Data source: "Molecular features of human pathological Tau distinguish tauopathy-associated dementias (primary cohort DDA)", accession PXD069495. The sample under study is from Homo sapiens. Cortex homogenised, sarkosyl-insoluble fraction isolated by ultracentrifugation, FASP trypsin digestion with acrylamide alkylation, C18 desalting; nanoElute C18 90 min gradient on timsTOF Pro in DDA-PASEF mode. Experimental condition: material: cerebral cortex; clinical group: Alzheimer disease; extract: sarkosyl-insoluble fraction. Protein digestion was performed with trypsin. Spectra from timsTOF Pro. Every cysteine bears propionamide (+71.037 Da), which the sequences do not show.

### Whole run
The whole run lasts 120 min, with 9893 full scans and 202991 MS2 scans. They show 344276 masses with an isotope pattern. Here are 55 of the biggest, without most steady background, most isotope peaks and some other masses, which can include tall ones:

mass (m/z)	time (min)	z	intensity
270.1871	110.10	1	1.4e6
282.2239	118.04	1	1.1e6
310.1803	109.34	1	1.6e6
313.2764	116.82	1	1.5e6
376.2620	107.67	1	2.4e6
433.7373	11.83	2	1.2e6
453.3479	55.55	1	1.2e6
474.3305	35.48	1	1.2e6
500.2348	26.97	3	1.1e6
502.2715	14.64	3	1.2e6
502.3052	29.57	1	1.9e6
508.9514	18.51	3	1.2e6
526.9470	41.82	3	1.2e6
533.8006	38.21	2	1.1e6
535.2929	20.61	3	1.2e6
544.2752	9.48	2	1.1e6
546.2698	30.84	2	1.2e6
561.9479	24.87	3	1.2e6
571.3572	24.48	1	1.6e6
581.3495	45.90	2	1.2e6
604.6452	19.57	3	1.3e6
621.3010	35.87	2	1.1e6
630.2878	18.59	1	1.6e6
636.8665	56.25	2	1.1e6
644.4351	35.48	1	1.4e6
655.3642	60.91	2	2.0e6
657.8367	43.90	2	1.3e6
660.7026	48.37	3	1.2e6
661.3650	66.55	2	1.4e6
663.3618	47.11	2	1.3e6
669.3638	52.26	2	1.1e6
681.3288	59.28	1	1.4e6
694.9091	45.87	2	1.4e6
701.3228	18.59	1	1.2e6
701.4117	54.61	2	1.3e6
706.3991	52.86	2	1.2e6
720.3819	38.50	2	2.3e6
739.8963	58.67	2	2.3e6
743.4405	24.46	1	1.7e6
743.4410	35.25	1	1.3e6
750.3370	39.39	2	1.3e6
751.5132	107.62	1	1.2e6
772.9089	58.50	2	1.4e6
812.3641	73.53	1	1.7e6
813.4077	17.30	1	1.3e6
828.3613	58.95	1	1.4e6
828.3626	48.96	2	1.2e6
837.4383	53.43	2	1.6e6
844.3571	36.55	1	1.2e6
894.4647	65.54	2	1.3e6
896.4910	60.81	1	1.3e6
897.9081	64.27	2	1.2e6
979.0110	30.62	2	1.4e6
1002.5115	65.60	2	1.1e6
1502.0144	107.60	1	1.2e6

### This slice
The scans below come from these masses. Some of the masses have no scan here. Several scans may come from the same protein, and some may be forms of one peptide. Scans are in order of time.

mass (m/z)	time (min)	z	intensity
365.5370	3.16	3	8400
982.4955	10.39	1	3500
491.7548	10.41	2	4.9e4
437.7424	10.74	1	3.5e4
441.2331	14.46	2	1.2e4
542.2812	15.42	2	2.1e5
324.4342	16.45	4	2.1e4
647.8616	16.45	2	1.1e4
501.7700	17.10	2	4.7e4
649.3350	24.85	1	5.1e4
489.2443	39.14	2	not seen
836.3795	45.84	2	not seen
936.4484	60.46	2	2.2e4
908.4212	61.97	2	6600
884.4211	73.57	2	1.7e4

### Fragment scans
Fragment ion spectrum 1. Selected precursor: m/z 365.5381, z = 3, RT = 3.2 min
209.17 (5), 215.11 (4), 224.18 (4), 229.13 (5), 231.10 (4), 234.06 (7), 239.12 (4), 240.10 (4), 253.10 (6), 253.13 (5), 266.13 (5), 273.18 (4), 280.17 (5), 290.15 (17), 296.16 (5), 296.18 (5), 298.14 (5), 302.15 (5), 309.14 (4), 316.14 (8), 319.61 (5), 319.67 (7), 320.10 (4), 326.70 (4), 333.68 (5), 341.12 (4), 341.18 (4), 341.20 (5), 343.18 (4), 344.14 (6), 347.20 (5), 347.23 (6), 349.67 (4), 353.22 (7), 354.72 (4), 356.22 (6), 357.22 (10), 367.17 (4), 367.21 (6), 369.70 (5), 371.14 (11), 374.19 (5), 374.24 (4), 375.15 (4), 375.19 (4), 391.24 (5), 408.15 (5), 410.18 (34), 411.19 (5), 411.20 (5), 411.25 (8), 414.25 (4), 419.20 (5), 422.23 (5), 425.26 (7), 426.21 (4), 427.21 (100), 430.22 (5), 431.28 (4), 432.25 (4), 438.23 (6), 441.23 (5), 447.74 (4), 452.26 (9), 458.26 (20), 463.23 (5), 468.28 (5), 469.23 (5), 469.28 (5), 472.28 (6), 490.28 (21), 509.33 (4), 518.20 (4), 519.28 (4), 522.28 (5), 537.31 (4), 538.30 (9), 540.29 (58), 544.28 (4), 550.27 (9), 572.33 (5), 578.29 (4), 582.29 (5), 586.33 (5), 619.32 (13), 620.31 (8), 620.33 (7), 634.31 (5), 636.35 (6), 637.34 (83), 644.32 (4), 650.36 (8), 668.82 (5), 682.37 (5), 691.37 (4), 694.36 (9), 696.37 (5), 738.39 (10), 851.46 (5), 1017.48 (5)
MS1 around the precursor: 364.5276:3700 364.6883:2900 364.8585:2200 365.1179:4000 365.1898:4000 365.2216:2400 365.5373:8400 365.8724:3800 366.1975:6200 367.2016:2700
Proposed peptide: DKLTPIHDR
Conf.: 99%
Identified fragments:
290.15 y2
369.70 y6 2+
410.18 y3-NH3
427.21 y3
441.23 b4-NH3
458.26 b4
463.23 internal PIHD
490.28 y8 2+
522.28 y4-H2O
537.31 b5-H2O
540.29 y4
619.32 y5-H2O
620.31 y5-NH3
637.34 y5
738.39 y6
851.46 y7

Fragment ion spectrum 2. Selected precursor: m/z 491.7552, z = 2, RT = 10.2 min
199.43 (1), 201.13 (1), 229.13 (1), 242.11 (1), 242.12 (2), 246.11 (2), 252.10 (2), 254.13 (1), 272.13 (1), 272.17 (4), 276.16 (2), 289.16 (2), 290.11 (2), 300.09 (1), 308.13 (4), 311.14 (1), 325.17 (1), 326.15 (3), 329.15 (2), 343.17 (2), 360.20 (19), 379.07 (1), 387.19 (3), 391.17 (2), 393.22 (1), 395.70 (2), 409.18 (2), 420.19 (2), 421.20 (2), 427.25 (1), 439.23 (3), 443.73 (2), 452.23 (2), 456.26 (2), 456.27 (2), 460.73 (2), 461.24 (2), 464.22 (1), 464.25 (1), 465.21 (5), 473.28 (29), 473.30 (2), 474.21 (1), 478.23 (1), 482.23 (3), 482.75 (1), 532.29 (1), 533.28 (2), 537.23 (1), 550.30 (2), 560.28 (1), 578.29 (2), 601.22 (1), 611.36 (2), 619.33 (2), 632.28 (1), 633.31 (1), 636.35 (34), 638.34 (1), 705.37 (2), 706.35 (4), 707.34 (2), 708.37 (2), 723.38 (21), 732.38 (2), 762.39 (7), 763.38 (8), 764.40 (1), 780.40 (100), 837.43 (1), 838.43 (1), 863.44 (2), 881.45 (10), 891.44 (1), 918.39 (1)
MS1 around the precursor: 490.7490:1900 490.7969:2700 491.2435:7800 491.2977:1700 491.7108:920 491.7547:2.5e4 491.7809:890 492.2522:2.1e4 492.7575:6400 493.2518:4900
Proposed peptide: TTGSYIANR
Conf.: 99%
Identified fragments:
246.11 internal TGS
272.13 y2-NH3
289.16 y2
290.11 internal GSY-H2O
308.13 internal GSY
329.15 b4-H2O
343.17 y3-NH3
360.20 y3
409.18 internal TGSY
456.26 y4-NH3
473.28 y4
482.75 precursor-H2O 2+
636.35 y5
705.37 y6-H2O
706.35 y6-NH3
723.38 y6
762.39 y7-H2O
763.38 y7-NH3
780.40 y7
863.44 y8-H2O
881.45 y8

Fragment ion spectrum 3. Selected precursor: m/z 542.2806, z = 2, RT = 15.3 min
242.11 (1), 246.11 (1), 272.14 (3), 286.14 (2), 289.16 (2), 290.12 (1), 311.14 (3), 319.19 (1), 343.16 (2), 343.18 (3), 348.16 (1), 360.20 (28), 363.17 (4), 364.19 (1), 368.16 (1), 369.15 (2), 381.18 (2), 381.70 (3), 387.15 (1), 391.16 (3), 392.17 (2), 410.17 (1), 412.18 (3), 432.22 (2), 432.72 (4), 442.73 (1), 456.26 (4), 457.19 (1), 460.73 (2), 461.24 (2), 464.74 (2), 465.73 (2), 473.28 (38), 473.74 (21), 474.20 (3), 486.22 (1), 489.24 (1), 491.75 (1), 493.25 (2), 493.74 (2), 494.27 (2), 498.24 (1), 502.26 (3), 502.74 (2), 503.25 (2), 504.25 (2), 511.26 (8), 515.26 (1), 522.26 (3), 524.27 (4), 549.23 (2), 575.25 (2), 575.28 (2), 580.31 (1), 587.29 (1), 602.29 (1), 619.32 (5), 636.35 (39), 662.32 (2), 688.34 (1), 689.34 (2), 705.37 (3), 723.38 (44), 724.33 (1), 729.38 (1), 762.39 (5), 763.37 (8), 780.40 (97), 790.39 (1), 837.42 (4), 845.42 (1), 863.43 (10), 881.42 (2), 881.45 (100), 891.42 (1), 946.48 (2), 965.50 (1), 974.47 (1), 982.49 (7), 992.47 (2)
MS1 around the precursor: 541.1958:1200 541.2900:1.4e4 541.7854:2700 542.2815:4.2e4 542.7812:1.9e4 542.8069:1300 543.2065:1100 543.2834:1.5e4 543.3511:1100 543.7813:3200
Compared with scan 2, this peptide measures about 101.05 Da heavier. Recurring here: scan 2's y2, y3, y4, y5, y6, y7 and y8.
Proposed peptide: TTTGSYIANR
Conf.: 99%
Identified fragments:
272.14 y2-NH3
286.14 b3-H2O
289.16 y2
343.16 b4-H2O
343.18 y3-NH3
360.20 y3
364.19 internal SYI
381.70 y7-H2O 2+
432.22 y8-H2O 2+
456.26 y4-NH3
473.28 y4
491.75 y9 2+
619.32 y5-NH3
636.35 y5
705.37 y6-H2O
723.38 y6
762.39 y7-H2O
763.37 y7-NH3
780.40 y7
863.43 y8-H2O
881.45 y8
891.42 b9-H2O
982.49 y9

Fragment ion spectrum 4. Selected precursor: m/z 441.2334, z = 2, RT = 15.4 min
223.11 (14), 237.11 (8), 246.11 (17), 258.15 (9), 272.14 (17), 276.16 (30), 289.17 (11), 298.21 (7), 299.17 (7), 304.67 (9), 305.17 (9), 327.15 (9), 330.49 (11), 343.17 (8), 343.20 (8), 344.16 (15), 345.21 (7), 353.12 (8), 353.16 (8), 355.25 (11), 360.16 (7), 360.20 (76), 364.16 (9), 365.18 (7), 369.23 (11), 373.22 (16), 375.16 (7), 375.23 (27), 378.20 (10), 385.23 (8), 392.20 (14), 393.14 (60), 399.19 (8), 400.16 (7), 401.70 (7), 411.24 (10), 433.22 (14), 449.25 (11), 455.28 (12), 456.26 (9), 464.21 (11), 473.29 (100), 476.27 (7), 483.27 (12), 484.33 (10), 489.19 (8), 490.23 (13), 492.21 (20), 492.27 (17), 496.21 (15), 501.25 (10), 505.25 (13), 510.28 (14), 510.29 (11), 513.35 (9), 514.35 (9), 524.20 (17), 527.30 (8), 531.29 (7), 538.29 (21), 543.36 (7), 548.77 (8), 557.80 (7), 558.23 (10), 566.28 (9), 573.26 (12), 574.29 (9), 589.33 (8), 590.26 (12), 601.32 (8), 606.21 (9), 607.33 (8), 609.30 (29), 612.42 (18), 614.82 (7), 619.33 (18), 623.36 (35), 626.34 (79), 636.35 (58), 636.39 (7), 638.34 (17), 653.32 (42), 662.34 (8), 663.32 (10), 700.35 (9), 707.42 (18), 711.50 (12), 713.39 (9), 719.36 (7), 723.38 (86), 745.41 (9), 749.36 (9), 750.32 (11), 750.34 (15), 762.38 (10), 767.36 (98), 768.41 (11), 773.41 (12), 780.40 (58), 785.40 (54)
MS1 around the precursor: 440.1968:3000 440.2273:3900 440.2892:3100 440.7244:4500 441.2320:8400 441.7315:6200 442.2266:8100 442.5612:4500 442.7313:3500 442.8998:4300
Against scan 2, the neutral mass is about 101.04 Da lighter. Recurring here: that scan's y2, y3, y4, y5, y6 and y7.
Proposed peptide: TGSYIANR
Conf.: 99%
Identified fragments:
246.11 b3
272.14 y2-NH3
289.17 y2
299.17 internal IAN
343.17 y3-NH3
360.20 y3
455.28 y4-H2O
456.26 y4-NH3
473.29 y4
619.33 y5-NH3
636.35 y5
723.38 y6
762.38 y7-H2O
780.40 y7

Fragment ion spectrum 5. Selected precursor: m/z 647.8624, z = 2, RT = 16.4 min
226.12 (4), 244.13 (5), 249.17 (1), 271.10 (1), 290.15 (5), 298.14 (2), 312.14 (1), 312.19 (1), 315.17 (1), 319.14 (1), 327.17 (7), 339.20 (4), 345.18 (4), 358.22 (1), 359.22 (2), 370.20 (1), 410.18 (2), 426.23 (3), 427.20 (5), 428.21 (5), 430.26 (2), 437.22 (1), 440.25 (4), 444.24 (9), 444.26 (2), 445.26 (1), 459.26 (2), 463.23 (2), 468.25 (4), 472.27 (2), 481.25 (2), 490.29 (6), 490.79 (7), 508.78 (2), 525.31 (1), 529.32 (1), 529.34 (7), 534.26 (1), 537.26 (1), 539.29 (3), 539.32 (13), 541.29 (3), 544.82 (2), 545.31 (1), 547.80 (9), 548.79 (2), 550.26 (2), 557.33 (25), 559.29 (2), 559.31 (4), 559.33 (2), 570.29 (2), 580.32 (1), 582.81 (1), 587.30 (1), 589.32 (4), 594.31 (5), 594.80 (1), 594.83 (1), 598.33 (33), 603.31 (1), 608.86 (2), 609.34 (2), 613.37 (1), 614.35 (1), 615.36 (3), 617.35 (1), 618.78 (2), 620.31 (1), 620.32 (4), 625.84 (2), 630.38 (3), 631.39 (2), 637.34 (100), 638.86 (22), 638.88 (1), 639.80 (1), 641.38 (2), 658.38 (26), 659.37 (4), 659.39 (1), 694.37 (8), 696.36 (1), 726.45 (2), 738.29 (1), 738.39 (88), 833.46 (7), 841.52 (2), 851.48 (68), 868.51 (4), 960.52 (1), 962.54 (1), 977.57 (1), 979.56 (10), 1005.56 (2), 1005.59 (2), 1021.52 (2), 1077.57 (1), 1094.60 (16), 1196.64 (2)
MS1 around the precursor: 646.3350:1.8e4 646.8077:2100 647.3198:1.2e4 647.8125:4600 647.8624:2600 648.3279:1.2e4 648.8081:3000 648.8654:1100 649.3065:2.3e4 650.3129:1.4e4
Relative to scan 1, the neutral mass is about 200.12 Da heavier. Recurring here: that scan's y2, y3, y5, y6, y7 and y8 2+. Shifted by that mass: that scan's b4 to 658.38 (b6 here).
Proposed peptide: VTDKLTPIHDR
Conf.: 99%
Identified fragments:
244.13 internal DK
290.15 y2
298.14 b3-H2O
312.19 internal LTP
345.18 internal TDK
410.18 y3-NH3
426.23 y7 2+
427.20 y3
444.24 b4
463.23 internal PIHD
490.29 y8 2+
490.79 y8 2+ M+1
529.34 a5
539.29 y9-NH3 2+
539.32 b5-H2O
547.80 y9 2+
557.33 b5
589.32 y10-H2O 2+
598.33 y10 2+
620.31 y5-NH3
637.34 y5
638.86 precursor-H2O 2+
658.38 b6
738.39 y6
833.46 y7-H2O
851.48 y7
868.51 b8
962.54 y8-NH3
977.57 a9
979.56 y8
1005.56 b9
1077.57 y9-NH3
1094.60 y9

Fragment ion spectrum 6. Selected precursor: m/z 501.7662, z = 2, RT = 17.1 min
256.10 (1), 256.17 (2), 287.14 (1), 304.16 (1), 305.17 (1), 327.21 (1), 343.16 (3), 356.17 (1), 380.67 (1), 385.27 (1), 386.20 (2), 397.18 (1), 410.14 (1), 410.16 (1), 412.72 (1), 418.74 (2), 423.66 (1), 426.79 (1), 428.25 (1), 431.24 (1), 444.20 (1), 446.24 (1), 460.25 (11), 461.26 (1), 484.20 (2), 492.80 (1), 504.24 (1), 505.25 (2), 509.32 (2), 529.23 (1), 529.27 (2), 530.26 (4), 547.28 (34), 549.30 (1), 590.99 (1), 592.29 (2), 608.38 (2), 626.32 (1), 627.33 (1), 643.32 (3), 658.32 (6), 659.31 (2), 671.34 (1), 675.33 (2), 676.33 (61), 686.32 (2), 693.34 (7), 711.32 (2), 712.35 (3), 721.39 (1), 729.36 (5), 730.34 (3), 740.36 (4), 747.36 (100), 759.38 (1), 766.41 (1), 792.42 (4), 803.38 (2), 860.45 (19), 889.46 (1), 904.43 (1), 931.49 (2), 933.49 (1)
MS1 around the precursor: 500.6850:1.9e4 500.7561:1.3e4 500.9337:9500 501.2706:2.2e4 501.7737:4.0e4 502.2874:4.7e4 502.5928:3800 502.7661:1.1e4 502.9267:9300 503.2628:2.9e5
Proposed peptide: AAIAESGVER
Conf.: 99%
Identified fragments:
256.17 b3
287.14 y2-NH3
304.16 y2
327.21 b4
386.20 y3-NH3
460.25 y4
529.27 y5-H2O
530.26 y5-NH3
547.28 y5
658.32 y6-H2O
676.33 y6
729.36 y7-H2O
730.34 y7-NH3
747.36 y7
860.45 y8
931.49 y9

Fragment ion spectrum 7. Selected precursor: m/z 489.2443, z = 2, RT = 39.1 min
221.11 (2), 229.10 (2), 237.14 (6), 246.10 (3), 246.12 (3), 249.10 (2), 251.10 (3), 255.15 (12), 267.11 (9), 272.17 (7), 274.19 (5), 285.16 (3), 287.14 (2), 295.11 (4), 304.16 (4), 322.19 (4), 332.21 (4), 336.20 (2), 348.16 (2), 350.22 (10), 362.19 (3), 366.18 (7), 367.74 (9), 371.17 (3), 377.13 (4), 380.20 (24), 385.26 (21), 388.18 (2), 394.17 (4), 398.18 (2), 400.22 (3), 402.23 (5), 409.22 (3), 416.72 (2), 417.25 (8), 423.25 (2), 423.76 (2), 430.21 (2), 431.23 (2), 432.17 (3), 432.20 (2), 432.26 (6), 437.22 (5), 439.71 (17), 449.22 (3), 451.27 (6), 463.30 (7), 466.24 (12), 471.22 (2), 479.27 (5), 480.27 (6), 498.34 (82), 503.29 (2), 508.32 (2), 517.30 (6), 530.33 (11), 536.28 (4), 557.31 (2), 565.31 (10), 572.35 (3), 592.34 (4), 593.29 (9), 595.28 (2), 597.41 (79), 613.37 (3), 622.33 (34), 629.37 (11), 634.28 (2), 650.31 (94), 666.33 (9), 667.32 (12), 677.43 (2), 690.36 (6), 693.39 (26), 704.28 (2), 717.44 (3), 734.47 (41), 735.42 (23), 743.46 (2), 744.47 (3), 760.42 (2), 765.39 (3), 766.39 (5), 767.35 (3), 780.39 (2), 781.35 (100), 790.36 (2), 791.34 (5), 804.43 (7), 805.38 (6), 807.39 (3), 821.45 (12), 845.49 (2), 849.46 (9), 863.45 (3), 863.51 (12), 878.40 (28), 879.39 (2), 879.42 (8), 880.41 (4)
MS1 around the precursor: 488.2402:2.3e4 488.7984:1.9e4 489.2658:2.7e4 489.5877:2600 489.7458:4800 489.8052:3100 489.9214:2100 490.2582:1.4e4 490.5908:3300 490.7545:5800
Proposed peptide: VPMGGMMVR
Conf.: 99%
Identified fragments:
274.19 y2
377.13 internal MGGM
439.71 y8 2+
536.28 y4
593.29 y5
650.31 y6
704.28 b7
781.35 y7
878.40 y8

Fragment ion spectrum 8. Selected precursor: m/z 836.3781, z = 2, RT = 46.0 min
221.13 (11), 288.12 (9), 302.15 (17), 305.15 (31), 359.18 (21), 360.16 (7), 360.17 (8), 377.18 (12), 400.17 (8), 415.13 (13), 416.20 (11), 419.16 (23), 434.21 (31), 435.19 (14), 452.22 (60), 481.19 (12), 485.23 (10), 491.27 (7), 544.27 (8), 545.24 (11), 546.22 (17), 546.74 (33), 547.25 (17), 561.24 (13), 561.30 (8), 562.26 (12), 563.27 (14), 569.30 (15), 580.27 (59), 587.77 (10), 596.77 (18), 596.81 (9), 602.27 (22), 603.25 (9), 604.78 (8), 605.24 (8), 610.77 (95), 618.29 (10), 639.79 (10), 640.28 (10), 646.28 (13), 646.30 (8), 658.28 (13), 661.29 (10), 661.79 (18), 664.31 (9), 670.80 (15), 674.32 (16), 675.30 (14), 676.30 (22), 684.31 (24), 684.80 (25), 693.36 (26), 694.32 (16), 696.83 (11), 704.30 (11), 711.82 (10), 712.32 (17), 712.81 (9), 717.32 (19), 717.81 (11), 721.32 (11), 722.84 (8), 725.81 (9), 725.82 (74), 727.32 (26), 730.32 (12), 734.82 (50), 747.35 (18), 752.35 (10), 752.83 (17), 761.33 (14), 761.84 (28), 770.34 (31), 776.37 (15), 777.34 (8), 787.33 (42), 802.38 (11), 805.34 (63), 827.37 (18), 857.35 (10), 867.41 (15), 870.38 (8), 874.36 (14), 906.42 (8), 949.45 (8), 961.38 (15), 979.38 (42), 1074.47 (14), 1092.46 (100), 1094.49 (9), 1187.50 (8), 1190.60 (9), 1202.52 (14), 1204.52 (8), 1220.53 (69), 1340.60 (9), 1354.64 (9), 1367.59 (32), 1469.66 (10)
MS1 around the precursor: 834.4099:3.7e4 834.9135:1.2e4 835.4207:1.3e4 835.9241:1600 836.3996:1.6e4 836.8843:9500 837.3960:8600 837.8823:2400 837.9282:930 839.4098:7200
Proposed peptide: EGMTKEECLQFTAN
Conf.: 99%
Identified fragments:
288.12 y3-NH3
305.15 y3
377.18 internal QFT
416.20 internal CLQ
419.16 b4
434.21 y4-H2O
435.19 y4-NH3
452.22 y4
481.19 b8-H2O 2+
545.24 internal ECLQ
546.22 internal EECL
546.74 b9 2+
547.25 b5
561.24 internal KEEC
562.26 y5-H2O
563.27 internal CLQF
580.27 y5
610.77 b10 2+
618.29 y10-H2O 2+
658.28 b6-H2O
675.30 b11-H2O 2+
676.30 b6
684.31 b11 2+
684.80 b11 2+ M+1
693.36 y6
725.82 b12-H2O 2+
734.82 b12 2+
761.33 b13-H2O 2+
761.84 b13-NH3 2+
770.34 b13 2+
777.34 a7
787.33 b7-H2O
805.34 b7
827.37 precursor-H2O 2+
867.41 y7
961.38 b8-H2O
979.38 b8
1074.47 b9-H2O
1092.46 b9
1202.52 b10-H2O
1220.53 b10
1354.64 y11
1367.59 b11

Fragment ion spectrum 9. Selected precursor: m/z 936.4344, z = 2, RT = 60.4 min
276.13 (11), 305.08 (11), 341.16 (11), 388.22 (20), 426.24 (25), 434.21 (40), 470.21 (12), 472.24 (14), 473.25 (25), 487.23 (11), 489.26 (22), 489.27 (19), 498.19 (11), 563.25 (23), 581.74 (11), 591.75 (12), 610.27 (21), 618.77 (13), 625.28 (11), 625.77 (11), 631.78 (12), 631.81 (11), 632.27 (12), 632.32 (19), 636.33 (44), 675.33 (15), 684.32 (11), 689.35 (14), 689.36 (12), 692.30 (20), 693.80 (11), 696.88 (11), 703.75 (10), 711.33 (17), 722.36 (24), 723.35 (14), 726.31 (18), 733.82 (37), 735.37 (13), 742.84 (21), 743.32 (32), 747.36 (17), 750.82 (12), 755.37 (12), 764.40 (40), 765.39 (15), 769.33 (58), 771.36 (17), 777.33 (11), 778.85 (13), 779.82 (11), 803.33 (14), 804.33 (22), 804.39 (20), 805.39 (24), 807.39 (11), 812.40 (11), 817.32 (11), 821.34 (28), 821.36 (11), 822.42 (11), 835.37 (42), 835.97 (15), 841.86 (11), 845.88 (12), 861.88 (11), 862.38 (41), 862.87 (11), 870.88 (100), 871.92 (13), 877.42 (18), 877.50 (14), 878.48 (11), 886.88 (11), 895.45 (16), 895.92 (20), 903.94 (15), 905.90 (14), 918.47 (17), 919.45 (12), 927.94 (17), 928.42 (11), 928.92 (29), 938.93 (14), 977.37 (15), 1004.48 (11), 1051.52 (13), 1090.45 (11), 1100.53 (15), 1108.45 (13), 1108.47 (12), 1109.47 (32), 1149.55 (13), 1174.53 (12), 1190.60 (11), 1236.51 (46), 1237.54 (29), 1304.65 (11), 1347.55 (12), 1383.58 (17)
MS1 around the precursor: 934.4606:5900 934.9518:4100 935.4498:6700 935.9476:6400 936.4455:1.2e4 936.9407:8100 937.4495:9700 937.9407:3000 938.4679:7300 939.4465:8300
Proposed peptide: EGM[+15.9949]TKEECLQFTANAL
Conf.: 99%
Identified fragments:
388.22 y4
434.21 internal GM[+15.9949]TK
472.24 y5-NH3
489.26 y5
498.19 b8 2+
563.25 b5
618.77 b10 2+
636.33 y6
692.30 b6
733.82 b12-H2O 2+
747.36 y7-NH3
764.40 y7
769.33 b13-H2O 2+
803.33 b7-H2O
821.34 b7
835.37 b14 2+
861.88 b15-H2O 2+
862.38 b15-NH3 2+
870.88 b15 2+
871.92 y15 2+
977.37 b8-H2O
1051.52 y9
1090.45 b9-H2O
1108.47 b9
1236.51 b10
1383.58 b11

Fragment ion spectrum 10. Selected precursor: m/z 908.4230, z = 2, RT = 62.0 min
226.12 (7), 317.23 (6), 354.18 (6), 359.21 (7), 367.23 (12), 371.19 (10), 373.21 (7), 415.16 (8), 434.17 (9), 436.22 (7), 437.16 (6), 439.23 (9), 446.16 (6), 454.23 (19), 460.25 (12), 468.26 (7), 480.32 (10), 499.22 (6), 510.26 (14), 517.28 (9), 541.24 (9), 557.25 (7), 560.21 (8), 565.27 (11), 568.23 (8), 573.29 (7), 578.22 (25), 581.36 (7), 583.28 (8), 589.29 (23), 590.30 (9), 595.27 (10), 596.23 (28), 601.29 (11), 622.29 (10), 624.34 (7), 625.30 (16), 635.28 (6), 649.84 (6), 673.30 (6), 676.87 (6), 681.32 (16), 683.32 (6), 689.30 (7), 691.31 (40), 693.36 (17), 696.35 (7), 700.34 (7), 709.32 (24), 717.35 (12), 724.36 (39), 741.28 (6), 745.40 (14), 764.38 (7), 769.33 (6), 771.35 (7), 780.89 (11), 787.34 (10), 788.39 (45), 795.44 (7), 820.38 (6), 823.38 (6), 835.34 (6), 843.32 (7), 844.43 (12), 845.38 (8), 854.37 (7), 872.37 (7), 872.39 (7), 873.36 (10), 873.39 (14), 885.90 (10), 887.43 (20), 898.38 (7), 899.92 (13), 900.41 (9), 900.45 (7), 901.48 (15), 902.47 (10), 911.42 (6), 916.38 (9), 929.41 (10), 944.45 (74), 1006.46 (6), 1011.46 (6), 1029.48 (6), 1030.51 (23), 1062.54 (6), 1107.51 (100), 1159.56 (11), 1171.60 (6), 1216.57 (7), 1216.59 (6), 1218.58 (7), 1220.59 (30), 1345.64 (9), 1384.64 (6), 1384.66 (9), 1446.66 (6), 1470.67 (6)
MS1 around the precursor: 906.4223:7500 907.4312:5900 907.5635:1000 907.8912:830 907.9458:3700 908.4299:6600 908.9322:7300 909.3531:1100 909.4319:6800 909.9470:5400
Proposed peptide: GGSGSSYIYGYVDATYR
Conf.: 99%
Identified fragments:
415.16 b6-H2O
439.23 y3
510.26 y4
578.22 b7-H2O
596.23 b7
625.30 y5
681.32 a8
683.32 y11-H2O 2+
691.31 b8-H2O
709.32 b8
724.36 y6
854.37 b9-H2O
872.37 b9
887.43 y7
929.41 b10
944.45 y8
1107.51 y9
1220.59 y10
1470.67 y12

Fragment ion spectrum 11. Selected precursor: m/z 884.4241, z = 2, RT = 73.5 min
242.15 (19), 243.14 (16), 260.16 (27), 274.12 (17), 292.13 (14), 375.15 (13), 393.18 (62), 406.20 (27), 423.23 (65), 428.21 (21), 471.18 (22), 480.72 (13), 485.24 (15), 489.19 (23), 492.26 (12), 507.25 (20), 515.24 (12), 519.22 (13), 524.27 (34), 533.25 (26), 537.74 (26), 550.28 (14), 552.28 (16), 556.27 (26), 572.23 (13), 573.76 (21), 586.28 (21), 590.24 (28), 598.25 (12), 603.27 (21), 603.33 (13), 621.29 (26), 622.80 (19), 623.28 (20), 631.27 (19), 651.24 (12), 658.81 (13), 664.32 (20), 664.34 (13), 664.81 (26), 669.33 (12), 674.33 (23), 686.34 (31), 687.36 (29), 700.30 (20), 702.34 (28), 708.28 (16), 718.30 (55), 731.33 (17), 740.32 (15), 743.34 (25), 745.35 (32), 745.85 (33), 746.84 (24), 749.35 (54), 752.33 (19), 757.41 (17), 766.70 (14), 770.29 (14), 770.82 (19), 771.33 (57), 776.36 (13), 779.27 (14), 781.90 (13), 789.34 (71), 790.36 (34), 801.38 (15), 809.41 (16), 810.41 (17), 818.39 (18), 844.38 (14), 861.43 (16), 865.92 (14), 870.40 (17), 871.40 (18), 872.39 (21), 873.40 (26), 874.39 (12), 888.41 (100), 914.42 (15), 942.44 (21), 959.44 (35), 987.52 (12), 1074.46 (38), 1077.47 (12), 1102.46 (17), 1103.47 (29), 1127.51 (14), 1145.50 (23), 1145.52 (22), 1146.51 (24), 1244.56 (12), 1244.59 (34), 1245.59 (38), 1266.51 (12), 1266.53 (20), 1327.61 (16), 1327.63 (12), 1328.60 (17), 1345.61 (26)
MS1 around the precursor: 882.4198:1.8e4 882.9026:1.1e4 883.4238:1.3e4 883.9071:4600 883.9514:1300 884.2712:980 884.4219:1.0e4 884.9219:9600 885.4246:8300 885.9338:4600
Proposed peptide: SGSAADTQAVADAVTYQL
Conf.: 99%
Identified fragments:
242.15 y2-H2O
243.14 y2-NH3
260.16 y2
393.18 internal TYQ
406.20 y3-NH3
423.23 y3
471.18 b6-H2O
489.19 b6
507.25 y4-NH3
524.27 y4
572.23 b7-H2O
590.24 b7
700.30 b8-H2O
718.30 b8
771.33 b9-H2O
789.34 b9
809.41 y7
810.41 y7 M+1
870.40 b10-H2O
871.40 b10-H2O M+1
888.41 b10
959.44 b11
1074.46 b12
1127.51 b13-H2O
1145.52 b13
1244.56 b14
1327.61 b15-H2O
1328.60 b15-NH3
1345.61 b15

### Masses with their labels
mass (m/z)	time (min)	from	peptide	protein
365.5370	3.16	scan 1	DKLTPIHDR	PSMB6
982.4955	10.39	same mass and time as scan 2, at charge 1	TTGSYIANR	PSMB6
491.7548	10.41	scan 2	TTGSYIANR	PSMB6
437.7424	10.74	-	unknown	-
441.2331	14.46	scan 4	TGSYIANR	PSMB6
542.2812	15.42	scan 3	TTTGSYIANR	PSMB6
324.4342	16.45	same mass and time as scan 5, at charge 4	VTDKLTPIHDR	PSMB6
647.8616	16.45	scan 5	VTDKLTPIHDR	PSMB6
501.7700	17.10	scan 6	AAIAESGVER	PSMB6
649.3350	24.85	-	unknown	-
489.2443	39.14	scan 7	VPMGGMMVR	PSMB6
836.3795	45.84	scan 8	EGMTKEECLQFTAN	PSMB6
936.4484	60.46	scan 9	EGM[+15.9949]TKEECLQFTANAL	PSMB6
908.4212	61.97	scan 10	GGSGSSYIYGYVDATYR	PSMB6
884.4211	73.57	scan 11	SGSAADTQAVADAVTYQL	PSMB6

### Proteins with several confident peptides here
- Scans 1, 2, 3, 4, 5, 6, 7, 8, 9, 10 and 11: 11 peptides of Proteasome subunit beta type-6 (PSMB6, P28072). These scans cover residues 54-74, 80-97, 148-156, 162-194 and 211-220 of its 239 residues.